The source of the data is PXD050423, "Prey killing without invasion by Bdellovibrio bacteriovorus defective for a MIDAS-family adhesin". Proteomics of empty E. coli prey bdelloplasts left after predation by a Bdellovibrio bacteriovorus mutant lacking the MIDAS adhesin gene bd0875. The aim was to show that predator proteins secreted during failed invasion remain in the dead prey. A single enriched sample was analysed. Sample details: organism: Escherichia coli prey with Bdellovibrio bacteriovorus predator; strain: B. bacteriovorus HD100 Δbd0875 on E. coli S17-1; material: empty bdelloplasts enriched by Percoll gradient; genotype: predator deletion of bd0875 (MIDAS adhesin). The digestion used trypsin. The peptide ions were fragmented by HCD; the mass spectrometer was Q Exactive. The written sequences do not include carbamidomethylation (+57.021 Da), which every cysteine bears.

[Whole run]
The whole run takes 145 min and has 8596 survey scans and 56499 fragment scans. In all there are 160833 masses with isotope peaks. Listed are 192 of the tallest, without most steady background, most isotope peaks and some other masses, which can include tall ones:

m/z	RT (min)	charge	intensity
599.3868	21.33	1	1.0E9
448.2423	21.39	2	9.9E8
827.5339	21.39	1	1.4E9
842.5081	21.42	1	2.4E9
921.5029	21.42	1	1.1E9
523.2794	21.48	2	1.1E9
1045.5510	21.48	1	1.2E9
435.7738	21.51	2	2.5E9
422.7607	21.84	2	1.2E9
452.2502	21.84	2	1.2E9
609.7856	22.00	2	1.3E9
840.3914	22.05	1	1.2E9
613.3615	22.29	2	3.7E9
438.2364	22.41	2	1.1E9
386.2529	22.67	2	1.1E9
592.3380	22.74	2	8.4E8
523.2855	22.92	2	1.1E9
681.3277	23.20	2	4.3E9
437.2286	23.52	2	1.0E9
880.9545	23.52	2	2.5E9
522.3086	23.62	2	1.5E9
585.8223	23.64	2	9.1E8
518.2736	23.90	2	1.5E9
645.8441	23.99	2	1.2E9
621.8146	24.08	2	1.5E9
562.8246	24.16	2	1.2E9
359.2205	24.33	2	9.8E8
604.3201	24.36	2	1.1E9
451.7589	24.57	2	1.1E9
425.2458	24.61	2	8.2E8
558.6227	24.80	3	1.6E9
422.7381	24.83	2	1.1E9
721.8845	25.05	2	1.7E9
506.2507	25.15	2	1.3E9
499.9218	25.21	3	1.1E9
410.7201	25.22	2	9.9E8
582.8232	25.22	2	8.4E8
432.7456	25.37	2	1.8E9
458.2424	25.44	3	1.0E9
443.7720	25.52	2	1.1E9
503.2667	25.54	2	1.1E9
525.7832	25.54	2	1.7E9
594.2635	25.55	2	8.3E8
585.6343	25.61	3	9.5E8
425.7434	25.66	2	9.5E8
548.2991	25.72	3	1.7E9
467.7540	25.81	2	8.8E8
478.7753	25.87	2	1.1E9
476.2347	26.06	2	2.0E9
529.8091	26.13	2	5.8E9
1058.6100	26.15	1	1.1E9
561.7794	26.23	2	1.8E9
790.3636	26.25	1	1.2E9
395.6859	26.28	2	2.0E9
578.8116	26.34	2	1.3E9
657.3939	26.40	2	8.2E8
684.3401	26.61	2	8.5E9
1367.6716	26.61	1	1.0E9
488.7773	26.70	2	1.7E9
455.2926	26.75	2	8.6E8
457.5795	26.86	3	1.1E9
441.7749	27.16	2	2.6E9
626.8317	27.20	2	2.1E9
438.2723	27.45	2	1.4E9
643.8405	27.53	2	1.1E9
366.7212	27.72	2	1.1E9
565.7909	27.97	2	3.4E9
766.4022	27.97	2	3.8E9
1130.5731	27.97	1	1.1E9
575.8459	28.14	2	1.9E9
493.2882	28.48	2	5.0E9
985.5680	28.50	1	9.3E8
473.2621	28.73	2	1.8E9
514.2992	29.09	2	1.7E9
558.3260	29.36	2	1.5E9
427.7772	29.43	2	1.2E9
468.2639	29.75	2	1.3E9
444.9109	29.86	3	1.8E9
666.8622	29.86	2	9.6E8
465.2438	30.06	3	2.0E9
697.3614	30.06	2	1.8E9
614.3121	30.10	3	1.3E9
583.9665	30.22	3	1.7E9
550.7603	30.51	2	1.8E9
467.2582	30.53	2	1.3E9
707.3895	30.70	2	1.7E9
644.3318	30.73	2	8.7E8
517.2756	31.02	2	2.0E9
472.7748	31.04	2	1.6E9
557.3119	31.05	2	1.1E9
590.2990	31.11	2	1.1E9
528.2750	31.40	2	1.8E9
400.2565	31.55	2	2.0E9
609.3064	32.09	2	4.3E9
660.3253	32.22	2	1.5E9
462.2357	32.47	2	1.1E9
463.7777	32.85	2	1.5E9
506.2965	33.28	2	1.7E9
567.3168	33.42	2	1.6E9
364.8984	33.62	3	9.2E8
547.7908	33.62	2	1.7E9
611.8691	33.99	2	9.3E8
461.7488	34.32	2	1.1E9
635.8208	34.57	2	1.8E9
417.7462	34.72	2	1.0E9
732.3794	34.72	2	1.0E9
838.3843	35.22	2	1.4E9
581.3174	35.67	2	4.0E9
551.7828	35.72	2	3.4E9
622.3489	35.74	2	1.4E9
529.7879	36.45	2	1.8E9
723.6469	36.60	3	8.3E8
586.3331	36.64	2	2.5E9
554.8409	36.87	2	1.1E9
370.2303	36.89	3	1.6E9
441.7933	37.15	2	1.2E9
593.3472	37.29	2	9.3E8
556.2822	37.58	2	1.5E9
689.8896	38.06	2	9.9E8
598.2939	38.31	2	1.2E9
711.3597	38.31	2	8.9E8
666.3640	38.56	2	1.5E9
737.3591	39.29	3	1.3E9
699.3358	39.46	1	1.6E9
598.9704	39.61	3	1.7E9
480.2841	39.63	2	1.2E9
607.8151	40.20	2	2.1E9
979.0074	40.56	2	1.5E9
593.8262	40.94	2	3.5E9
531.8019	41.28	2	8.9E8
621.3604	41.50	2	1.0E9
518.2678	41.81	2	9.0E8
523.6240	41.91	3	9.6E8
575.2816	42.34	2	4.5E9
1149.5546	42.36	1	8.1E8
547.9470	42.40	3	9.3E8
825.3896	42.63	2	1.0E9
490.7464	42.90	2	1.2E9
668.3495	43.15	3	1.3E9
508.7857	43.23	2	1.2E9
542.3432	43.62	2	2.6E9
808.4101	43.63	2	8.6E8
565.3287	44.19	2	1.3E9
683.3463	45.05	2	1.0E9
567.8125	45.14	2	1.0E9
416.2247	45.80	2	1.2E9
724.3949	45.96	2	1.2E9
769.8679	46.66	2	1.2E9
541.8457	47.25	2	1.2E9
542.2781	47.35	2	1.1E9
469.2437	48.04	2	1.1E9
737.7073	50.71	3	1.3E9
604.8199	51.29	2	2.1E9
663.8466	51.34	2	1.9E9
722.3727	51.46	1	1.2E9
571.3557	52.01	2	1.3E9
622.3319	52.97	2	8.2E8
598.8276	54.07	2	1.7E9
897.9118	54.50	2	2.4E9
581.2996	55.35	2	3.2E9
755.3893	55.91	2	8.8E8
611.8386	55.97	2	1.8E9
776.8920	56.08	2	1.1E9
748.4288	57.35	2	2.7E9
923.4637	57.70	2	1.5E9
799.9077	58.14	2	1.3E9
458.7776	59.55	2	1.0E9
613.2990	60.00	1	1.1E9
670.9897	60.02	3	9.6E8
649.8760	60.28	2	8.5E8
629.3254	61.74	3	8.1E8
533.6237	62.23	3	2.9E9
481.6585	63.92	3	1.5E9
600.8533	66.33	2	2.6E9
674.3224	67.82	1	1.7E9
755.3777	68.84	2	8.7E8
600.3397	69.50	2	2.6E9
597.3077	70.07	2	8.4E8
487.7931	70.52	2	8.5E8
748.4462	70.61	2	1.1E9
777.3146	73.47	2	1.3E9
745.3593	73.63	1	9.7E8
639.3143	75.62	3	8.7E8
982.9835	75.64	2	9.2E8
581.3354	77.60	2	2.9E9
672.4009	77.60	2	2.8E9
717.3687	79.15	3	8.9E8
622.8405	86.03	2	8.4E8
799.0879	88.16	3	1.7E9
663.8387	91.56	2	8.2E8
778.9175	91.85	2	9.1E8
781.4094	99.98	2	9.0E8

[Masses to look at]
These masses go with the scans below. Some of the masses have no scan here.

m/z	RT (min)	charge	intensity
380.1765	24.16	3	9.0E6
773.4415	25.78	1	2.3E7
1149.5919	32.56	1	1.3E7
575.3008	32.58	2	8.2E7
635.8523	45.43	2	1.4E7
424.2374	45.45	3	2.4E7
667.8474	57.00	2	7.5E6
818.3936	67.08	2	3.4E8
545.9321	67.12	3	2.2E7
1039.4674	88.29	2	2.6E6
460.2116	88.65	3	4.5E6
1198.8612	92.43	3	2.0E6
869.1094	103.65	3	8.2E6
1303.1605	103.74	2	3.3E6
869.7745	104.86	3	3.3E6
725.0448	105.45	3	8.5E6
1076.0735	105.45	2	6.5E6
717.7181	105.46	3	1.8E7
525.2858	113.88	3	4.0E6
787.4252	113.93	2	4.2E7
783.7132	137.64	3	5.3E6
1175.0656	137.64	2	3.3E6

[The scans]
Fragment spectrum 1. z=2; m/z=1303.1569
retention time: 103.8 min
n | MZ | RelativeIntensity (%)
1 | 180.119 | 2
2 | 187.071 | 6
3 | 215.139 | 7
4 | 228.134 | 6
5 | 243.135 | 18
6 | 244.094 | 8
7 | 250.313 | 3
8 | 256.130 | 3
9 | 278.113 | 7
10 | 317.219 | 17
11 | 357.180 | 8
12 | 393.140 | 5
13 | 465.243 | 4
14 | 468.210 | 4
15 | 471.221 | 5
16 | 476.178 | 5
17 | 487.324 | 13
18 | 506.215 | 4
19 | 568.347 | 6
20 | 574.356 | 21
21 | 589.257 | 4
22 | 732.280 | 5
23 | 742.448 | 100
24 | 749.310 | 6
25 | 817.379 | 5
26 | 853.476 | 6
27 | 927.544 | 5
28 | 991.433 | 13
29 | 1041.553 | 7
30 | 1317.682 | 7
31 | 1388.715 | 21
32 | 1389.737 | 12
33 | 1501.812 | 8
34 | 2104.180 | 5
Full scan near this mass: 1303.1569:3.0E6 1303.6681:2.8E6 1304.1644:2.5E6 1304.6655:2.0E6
Peak annotations: 317.22: y3 +GIK, 487.32: y5 +GL, 574.36: y6 +S, 742.45: y8 +PA, 1317.68: y13, 1388.72: y14 +A, 1501.81: y15 +I, 243.14: b2 +IE, 991.43: b9, 853.48: y9-NH3, 215.14: a2, 187.07: int. GE, 228.13: int. LGG, 244.09: int. EN, 256.13: int. PAS, 278.11: int. NY, 357.18: int. ELGG, 393.14: int. NYD
Rank 1: IELGGENYDIIAEFNGQPASGLGIK [0.90]

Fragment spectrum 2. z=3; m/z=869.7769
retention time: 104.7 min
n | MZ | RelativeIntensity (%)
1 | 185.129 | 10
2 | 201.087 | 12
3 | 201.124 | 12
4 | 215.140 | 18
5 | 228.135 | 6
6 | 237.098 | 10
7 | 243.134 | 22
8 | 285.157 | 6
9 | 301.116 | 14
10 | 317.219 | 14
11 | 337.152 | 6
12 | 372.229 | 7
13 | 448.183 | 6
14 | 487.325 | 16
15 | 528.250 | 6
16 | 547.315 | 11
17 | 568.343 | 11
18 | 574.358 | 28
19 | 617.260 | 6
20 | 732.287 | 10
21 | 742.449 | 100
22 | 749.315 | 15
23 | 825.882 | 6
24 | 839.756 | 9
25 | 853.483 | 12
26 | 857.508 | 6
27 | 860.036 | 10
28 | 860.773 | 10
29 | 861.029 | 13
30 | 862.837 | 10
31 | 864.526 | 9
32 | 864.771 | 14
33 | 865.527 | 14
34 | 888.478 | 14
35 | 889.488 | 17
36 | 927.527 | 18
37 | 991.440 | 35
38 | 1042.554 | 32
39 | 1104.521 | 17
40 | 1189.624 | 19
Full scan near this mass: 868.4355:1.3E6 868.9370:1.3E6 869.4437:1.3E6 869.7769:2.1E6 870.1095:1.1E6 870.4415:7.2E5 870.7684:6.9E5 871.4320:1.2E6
Peak annotations: 317.22: y3 +GIK, 487.33: y5 +GL, 574.36: y6 +S, 742.45: y8 +PA, 927.53: y10 +GQ, 1042.55: y11 +N(deam), 1189.62: y12 +F, 243.13: b2 +IE, 991.44: b9, 1104.52: b10 +I, 853.48: y9-NH3, 215.14: a2, 185.13: int. IA, 201.09: int. AE, 228.14: int. LGG, 301.12: int. GEN, 448.18: int. FN(deam)GQ
Rank 1: IELGGENYDIIAEFN(deam)GQPASGLGIK with an M+1 precursor [0.90]

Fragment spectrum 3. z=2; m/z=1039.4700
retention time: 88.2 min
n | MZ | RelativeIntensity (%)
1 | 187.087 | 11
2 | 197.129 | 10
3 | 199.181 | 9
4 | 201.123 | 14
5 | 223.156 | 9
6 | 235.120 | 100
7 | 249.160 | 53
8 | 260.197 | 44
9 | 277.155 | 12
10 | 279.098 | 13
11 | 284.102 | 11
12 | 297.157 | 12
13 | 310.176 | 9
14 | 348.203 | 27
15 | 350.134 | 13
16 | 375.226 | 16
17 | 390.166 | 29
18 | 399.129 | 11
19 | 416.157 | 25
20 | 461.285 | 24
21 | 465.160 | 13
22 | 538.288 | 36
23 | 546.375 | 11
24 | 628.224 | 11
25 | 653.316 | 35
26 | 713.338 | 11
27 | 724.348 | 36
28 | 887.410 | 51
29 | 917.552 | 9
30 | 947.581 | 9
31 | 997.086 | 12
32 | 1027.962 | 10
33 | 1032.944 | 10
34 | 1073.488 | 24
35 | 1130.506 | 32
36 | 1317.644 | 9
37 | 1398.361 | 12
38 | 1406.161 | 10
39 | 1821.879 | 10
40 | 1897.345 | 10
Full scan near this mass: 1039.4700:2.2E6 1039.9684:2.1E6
Peak annotations: 260.20: y2 +LK, 375.23: y3 +D, 538.29: y4 +Y, 653.32: y5 +D, 724.35: y6 +A, 887.41: y7 +Y, 1073.49: y8 +W, 1130.51: y9 +G, 277.16: b2 +YL, 249.16: a2, 279.10: int. DY, 350.13: int. YAD, 416.16: int. WND, 465.16: int. ADYD
Rank 1: YLWNDQQGWYADYDLK [0.99]

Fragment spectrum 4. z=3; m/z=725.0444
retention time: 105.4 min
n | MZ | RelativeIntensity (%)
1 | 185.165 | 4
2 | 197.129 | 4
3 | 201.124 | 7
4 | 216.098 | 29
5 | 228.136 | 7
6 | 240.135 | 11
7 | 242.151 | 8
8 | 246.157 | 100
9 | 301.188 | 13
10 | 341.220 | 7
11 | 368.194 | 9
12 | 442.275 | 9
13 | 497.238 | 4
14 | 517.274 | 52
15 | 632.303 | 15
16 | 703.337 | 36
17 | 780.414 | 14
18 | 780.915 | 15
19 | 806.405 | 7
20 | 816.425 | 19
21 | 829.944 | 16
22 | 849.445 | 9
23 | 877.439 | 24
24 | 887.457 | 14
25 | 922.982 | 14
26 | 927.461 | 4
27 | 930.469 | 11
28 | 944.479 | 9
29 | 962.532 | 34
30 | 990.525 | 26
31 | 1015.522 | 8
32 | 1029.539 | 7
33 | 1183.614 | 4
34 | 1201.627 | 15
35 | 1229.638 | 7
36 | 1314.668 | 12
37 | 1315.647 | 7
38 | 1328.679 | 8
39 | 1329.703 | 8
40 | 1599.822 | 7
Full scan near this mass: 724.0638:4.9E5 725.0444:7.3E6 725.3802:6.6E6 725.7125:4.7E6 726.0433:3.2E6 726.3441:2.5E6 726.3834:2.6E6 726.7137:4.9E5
Peak annotations: none made
Rank 1: not identified

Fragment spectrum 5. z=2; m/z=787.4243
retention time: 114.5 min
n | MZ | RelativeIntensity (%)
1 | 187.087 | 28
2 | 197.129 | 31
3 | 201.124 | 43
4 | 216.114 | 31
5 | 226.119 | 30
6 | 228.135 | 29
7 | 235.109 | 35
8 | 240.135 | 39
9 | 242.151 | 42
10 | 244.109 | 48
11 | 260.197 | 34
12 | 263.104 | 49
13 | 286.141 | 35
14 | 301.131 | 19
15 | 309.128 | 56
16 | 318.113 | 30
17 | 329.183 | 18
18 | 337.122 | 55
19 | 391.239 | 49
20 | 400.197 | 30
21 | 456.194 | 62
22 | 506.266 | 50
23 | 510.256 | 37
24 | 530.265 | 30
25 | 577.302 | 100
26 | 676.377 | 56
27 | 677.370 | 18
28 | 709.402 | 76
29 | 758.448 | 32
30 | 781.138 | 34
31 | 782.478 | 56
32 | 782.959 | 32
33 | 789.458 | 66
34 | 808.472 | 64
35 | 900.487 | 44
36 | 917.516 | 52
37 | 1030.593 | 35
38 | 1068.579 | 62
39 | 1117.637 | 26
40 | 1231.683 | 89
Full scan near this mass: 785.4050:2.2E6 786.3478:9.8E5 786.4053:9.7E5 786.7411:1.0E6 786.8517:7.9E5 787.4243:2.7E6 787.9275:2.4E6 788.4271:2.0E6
Peak annotations: 260.20: y2 +IK, 391.24: y3 +M, 506.27: y4 +D, 577.30: y5 +A, 676.38: y6 +V, 789.46: y7 +L, 917.52: y8 +Q, 1030.59: y9 +L, 1117.64: y10 +S, 1231.68: y12 +GG, 400.20: b4, 1068.58: b11, 900.49: y8-NH3, 286.14: int. VAD, 301.13: int. GWG, 318.11: int. ADM, 329.18: int. SLQ
Rank 1: VGWGGSLQLVADMIK [0.99]

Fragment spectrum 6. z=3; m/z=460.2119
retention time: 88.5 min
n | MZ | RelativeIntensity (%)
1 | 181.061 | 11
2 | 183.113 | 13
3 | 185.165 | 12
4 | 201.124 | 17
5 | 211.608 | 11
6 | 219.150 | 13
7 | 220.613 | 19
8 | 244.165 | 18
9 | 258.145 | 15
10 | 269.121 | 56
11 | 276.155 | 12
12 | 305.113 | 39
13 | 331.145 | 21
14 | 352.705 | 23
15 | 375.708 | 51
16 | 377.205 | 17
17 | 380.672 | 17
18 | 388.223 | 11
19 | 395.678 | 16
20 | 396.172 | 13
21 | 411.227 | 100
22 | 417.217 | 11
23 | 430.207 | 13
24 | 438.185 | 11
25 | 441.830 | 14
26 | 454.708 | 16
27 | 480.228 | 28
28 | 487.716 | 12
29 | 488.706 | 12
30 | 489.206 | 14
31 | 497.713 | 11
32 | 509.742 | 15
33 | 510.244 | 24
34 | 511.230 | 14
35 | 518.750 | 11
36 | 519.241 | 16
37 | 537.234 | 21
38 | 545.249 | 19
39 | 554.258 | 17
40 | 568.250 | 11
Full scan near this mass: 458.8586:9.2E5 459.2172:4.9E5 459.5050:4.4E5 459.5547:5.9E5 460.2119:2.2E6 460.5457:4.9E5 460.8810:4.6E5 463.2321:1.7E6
Peak annotations: 276.16: y2 +EK, 377.21: y3 +T, 497.71: y8++, 554.26: y9++ +I, 258.15: y2-H2O, 488.71: y8-H2O++, 489.21: y8-NH3++, 545.25: y9-H2O++
Rank 1: DGVIADFFVTEK, carrying a calcium ion in place of two protons (+37.947 Da) at an undetermined site [0.40]

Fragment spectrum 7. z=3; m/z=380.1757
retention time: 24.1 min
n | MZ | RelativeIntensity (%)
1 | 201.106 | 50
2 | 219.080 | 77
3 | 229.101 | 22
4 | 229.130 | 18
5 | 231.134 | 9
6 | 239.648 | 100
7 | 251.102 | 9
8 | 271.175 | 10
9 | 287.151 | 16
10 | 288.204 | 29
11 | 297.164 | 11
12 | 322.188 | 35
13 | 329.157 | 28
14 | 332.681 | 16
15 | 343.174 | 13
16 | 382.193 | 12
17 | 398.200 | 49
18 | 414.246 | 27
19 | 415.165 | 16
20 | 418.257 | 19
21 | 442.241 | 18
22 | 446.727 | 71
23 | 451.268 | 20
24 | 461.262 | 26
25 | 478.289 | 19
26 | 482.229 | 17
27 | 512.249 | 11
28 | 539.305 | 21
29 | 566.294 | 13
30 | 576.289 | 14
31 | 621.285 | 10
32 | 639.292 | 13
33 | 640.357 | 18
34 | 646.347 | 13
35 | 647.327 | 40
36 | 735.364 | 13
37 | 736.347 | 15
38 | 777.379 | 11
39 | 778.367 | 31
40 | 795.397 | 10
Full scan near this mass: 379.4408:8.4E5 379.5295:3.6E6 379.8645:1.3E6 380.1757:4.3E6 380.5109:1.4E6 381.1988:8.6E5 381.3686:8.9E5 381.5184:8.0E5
Peak annotations: 478.29: y3 +FRR, 239.65: y3++, 297.16: y4++ +D, 332.68: y5++ +A, 795.40: y6 +M, 398.20: y6++, 446.73: y7++ +P, 512.25: y8++ +M, 461.26: y3-NH3, 231.13: y3-NH3++, 576.29: y4-NH3, 646.35: y5-H2O, 647.33: y5-NH3, 777.38: y6-H2O, 778.37: y6-NH3, 219.08: a2, 201.11: int. MP-CO, 229.10: int. MP, 415.17: int. PMAD
Rank 1: DMPMADFRR [0.99]

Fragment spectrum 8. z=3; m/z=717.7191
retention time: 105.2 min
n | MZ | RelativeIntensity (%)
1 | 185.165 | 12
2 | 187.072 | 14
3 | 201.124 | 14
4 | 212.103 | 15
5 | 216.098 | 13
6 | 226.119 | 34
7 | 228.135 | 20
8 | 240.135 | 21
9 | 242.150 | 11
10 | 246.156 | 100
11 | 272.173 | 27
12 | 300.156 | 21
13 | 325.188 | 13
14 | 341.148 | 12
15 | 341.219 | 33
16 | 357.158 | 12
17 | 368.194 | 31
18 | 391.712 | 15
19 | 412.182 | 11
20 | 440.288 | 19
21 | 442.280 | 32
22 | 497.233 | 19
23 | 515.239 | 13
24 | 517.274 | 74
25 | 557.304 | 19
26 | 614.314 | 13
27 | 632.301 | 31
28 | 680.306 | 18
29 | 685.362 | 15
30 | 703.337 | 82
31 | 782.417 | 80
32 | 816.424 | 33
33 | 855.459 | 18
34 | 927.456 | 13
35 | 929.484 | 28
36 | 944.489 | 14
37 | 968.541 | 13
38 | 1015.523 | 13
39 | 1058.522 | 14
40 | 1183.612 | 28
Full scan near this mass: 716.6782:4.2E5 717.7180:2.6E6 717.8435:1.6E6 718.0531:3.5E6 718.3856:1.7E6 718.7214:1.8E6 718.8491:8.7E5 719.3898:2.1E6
Peak annotations: 246.16: y2 +AR, 517.27: y5 +GVD, 632.30: y6 +D, 703.34: y7 +A, 816.42: y8 +I, 944.49: y9 +Q, 1015.52: y10 +A, 1183.61: y12 +PA, 216.10: b3 +TGG, 614.31: b7, 855.46: b10 +IGA, 968.54: b11 +L, 927.46: y9-NH3, 497.23: b6-H2O, 187.07: int. AD, 228.14: int. GGL, 240.14: int. PAA, 242.15: int. QI, 300.16: int. LAD, 341.22: int. VIGA, 368.19: int. PAAQ
Rank 1: TGGLADVIGALPAAQIADGVDAR [0.99]

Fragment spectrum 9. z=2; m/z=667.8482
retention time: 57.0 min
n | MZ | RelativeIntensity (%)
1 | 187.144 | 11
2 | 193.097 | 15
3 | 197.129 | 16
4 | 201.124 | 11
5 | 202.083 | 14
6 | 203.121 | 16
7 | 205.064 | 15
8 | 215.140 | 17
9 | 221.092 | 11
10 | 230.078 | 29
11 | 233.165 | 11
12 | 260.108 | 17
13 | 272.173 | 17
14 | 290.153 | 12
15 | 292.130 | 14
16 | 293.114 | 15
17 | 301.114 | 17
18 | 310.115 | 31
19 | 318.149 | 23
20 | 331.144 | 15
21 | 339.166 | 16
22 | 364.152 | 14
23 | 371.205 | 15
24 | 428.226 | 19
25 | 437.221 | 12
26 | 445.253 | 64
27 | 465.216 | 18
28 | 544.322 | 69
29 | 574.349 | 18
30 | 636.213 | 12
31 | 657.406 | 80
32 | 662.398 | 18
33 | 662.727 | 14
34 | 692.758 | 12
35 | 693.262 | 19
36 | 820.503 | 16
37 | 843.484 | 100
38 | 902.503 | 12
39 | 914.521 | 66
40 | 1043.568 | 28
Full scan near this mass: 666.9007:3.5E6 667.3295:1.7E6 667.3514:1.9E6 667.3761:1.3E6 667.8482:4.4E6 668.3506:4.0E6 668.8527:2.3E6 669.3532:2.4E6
Peak annotations: 445.25: y5, 544.32: y6 +V, 657.41: y7 +L, 843.48: y8 +W, 914.52: y9 +A, 1043.57: y10 +E, 292.13: b3 +AGY, 371.21: y4-NH3, 428.23: y5-NH3, 193.10: int. GY-CO, 221.09: int. GY, 293.11: int. YE, 364.15: int. YEA
Rank 1: AGYEAWLVGGGVR [0.99]

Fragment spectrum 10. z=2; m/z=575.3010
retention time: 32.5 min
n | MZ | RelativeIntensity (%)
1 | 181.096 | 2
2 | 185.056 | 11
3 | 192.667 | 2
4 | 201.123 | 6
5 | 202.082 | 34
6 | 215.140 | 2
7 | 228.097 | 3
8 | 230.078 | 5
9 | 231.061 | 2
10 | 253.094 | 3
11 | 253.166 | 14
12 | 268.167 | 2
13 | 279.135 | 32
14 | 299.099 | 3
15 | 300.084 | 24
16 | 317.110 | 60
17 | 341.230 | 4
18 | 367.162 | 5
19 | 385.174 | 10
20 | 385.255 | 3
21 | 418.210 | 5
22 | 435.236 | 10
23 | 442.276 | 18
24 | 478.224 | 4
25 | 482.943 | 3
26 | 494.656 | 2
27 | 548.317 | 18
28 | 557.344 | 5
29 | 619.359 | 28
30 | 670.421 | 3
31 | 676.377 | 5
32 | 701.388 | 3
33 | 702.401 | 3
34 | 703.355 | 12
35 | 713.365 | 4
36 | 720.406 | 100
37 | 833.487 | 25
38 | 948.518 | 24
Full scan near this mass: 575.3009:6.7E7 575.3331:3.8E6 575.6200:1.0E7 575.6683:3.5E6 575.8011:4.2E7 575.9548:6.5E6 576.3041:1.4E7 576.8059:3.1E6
Peak annotations: 279.14: y2 +PY, 435.24: y3 +R, 548.32: y4 +L, 619.36: y5 +A, 720.41: y6 +T, 833.49: y7 +I, 948.52: y8 +D, 202.08: b2 +SN, 317.11: b3 +D, 418.21: y3-NH3, 702.40: y6-H2O, 185.06: b2-NH3, 299.10: b3-H2O, 300.08: b3-NH3, 215.14: int. IT, 230.08: int. ND, 341.23: int. ALR, 442.28: int. TALR
Rank 1: SNDITALRPY [0.99]

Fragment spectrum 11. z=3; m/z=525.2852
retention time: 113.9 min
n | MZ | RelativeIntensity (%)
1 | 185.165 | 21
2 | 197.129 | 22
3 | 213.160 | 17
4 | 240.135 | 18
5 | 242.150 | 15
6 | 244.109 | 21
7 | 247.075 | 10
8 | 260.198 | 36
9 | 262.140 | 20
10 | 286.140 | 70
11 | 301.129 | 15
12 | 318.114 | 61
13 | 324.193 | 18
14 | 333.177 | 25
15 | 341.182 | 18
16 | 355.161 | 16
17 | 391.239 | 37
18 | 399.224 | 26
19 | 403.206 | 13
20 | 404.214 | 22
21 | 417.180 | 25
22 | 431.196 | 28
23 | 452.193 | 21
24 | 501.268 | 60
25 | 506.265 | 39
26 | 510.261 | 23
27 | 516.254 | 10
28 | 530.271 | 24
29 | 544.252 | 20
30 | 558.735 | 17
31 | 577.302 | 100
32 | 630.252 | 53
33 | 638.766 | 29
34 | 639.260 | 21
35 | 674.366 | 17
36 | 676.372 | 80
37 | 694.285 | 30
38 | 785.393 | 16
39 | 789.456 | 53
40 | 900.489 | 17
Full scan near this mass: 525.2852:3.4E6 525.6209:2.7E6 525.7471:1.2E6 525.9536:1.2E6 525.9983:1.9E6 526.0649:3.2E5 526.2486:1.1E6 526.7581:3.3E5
The same neutral mass as scan 5, at another charge. The peaks in common include scan 5's y2, y3, y4, y5, y6 and y7.
Peak annotations: 260.20: y2 +IK, 391.24: y3 +M, 506.27: y4 +D, 577.30: y5 +A, 676.37: y6 +V, 789.46: y7 +L, 544.25: b6, 785.39: b8 +LQ, 900.49: y8-NH3, 286.14: int. VAD, 301.13: int. GWG, 318.11: int. ADM, 399.22: int. LVAD, 417.18: int. VADM, 431.20: int. ADMI
Rank 1: VGWGGSLQLVADMIK [0.99]

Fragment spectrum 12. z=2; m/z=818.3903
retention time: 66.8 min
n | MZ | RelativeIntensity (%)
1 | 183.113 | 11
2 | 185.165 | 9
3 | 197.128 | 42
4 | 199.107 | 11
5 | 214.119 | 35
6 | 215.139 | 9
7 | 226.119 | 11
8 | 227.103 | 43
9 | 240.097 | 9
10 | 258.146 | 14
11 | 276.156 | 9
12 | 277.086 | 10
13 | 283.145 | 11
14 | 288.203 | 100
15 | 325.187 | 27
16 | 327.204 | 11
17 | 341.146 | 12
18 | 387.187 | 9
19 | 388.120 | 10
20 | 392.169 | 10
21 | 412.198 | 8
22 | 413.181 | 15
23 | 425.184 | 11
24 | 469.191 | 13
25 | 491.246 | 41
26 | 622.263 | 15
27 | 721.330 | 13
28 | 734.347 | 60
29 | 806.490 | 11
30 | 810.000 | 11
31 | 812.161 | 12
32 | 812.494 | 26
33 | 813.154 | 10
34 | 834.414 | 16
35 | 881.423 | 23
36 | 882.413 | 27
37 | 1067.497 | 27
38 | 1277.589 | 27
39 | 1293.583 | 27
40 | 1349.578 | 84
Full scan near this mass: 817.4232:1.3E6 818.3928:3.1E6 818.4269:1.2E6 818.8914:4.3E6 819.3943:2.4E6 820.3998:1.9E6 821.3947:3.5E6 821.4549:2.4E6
Peak annotations: 276.16: y2 +EK, 491.25: y4 +SQ, 734.35: y6 +GW, 881.42: y7 +F, 1067.50: y8 +W, 1293.58: y10 +PE, 215.14: b2 +LT, 258.15: y2-H2O, 387.19: y3-NH3, 197.13: b2-H2O, 325.19: b3-H2O, 413.18: int. PEW
Rank 1: LTQPEWFGWSQEK [0.90]

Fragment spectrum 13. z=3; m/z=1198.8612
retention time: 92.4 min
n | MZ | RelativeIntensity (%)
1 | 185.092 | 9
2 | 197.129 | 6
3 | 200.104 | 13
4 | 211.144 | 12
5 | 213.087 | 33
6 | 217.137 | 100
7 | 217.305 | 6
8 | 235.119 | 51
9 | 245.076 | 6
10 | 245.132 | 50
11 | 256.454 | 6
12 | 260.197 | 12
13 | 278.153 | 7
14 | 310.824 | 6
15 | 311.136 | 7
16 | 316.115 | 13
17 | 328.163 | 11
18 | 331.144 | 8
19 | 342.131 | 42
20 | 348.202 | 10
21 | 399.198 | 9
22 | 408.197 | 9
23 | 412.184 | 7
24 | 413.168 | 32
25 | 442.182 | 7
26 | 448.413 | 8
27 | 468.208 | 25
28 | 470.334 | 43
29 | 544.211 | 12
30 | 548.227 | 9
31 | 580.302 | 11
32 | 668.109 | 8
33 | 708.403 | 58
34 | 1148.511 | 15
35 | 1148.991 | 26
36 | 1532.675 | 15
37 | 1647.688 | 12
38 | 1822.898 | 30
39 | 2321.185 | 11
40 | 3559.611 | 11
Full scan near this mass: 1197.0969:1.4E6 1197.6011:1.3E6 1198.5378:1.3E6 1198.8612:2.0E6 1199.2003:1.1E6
Peak annotations: 708.40: y5, 1532.68: y12, 1647.69: y13 +D, 1148.51: y18++, 245.13: b2 +MI, 408.20: b3 +Y, 217.14: a2, 316.12: int. DEA, 342.13: int. PDE, 413.17: int. PDEA, 544.21: int. PDEAM
Rank 1: MIYPDEAMLYAPVEWHDCSEGFEDIRYEK with an M+1 precursor [0.60]

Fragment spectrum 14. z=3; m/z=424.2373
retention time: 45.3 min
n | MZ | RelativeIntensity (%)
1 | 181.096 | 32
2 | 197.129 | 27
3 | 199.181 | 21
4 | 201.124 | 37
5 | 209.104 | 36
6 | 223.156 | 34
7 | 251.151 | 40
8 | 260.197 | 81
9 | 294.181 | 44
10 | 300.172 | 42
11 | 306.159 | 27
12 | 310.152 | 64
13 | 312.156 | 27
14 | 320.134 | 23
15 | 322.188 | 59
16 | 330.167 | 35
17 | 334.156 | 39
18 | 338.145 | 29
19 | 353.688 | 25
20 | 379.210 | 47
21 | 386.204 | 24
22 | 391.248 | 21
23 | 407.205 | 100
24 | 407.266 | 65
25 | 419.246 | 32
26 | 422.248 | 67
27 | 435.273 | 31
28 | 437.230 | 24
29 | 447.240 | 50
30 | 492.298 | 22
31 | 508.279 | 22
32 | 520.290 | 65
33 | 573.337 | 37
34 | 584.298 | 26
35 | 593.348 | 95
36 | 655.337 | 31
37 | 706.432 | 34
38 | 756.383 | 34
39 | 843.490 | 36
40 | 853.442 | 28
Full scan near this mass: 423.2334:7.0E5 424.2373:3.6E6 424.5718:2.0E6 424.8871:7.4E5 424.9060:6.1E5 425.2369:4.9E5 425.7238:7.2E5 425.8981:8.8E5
Peak annotations: 260.20: y2 +LK, 407.27: y3 +F, 593.35: y4 +W, 706.43: y5 +I, 843.49: y6 +H, 422.25: y6++, 310.15: int. TAH, 322.19: int. AHI, 407.21: int. PTAH, 437.23: int. HIW, 447.24: int. IWF, 520.29: int. PTAHI, 584.30: int. HIWF
Rank 1: ASPTAHIWFLK [0.99]

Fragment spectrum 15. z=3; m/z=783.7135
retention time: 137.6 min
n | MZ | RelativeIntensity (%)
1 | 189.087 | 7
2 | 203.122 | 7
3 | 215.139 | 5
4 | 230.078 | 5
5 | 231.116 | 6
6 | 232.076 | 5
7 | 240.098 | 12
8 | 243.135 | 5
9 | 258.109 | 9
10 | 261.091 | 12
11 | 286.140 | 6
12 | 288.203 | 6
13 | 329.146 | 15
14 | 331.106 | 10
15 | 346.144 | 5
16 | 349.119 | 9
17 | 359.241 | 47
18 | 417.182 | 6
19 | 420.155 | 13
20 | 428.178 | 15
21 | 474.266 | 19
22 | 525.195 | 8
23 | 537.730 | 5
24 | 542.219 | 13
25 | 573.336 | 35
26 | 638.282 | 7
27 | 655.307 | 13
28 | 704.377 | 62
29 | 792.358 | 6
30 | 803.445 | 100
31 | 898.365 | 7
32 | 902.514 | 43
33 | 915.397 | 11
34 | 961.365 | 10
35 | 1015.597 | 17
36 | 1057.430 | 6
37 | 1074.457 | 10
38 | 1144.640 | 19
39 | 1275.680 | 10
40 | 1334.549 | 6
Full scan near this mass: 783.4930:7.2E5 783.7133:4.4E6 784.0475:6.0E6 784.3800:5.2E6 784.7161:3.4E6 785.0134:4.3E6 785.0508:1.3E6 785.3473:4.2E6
Peak annotations: 288.20: y2 +LR, 359.24: y3 +A, 474.27: y4 +D, 573.34: y5 +V, 704.38: y6 +M, 803.45: y7 +V, 902.51: y8 +V, 1015.60: y9 +L, 1144.64: y10 +E, 1275.68: y11 +M, 189.09: b2 +ST, 349.12: b3 +C, 420.16: b4 +A, 961.37: b9, 1074.46: b10 +L, 331.11: b3-H2O, 1057.43: b10-NH3, 203.12: int. VM-CO, 215.14: int. EL-CO, 230.08: int. ND, 231.12: int. VM, 232.08: int. CA, 243.14: int. EL, 261.09: int. ME, 286.14: int. VDA, 346.14: int. MVD, 417.18: int. MVDA, 428.18: int. PTND, 542.22: int. PTNDN, 655.31: int. PTNDNL
Rank 1: STCAPTNDNLMELVVMVDALR [0.99]

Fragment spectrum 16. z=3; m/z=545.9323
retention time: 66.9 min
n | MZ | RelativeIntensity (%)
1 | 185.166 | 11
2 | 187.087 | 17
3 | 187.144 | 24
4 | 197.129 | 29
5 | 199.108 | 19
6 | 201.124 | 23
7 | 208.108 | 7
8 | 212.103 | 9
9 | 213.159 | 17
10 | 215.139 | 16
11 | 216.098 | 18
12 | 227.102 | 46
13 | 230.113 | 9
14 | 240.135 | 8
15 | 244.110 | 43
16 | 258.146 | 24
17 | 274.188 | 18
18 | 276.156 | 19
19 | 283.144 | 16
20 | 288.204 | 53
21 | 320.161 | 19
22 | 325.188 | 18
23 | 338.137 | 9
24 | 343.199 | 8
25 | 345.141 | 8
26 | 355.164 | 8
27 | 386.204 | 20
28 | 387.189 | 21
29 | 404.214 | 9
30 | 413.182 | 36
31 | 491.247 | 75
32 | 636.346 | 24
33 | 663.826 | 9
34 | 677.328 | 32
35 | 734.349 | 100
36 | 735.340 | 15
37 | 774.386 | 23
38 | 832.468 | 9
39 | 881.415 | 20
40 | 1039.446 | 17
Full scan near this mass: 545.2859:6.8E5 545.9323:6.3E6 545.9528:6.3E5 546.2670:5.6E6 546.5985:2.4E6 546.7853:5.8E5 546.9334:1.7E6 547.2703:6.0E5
Same neutral mass as scan 12, in a different charge state and at about the same time. Shared peaks include that scan's b2, y2, y4, y6 and y7.
Peak annotations: 276.16: y2 +EK, 404.21: y3 +Q, 491.25: y4 +S, 677.33: y5 +W, 734.35: y6 +G, 881.42: y7 +F, 215.14: b2 +LT, 343.20: b3 +Q, 258.15: y2-H2O, 386.20: y3-H2O, 387.19: y3-NH3, 197.13: b2-H2O, 325.19: b3-H2O, 187.14: a2, 199.11: int. PE-CO, 212.10: int. TQ-H2O, 216.10: int. SQ, 227.10: int. PE, 230.11: int. TQ, 244.11: int. GW, 345.14: int. SQE, 355.16: int. QPE, 413.18: int. PEW
Rank 1: LTQPEWFGWSQEK [0.99]

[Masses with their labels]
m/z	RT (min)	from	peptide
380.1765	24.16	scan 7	DMPMADFRR
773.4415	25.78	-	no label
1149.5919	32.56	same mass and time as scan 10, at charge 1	SNDITALRPY
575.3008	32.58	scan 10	SNDITALRPY
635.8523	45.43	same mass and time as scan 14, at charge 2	ASPTAHIWFLK
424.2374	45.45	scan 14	ASPTAHIWFLK
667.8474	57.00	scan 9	AGYEAWLVGGGVR
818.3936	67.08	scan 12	LTQPEWFGWSQEK
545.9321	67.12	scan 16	LTQPEWFGWSQEK
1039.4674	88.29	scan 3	YLWNDQQGWYADYDLK
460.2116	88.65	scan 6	DGVIADFFVTEK with a calcium ion in place of two protons (+37.947 Da) (unlocalised) (only a guess)
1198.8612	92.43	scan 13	MIYPDEAMLYAPVEWHDCSEGFEDIRYEK with an M+1 precursor (uncertain)
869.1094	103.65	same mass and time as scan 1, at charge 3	IELGGENYDIIAEFNGQPASGLGIK
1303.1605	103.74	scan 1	IELGGENYDIIAEFNGQPASGLGIK
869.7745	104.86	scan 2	IELGGENYDIIAEFN(deam)GQPASGLGIK with an M+1 precursor
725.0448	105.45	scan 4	no label
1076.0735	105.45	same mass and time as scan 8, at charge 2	TGGLADVIGALPAAQIADGVDAR
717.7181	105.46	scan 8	TGGLADVIGALPAAQIADGVDAR
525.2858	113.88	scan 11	VGWGGSLQLVADMIK
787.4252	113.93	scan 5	VGWGGSLQLVADMIK
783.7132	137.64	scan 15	STCAPTNDNLMELVVMVDALR
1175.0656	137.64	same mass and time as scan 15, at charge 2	STCAPTNDNLMELVVMVDALR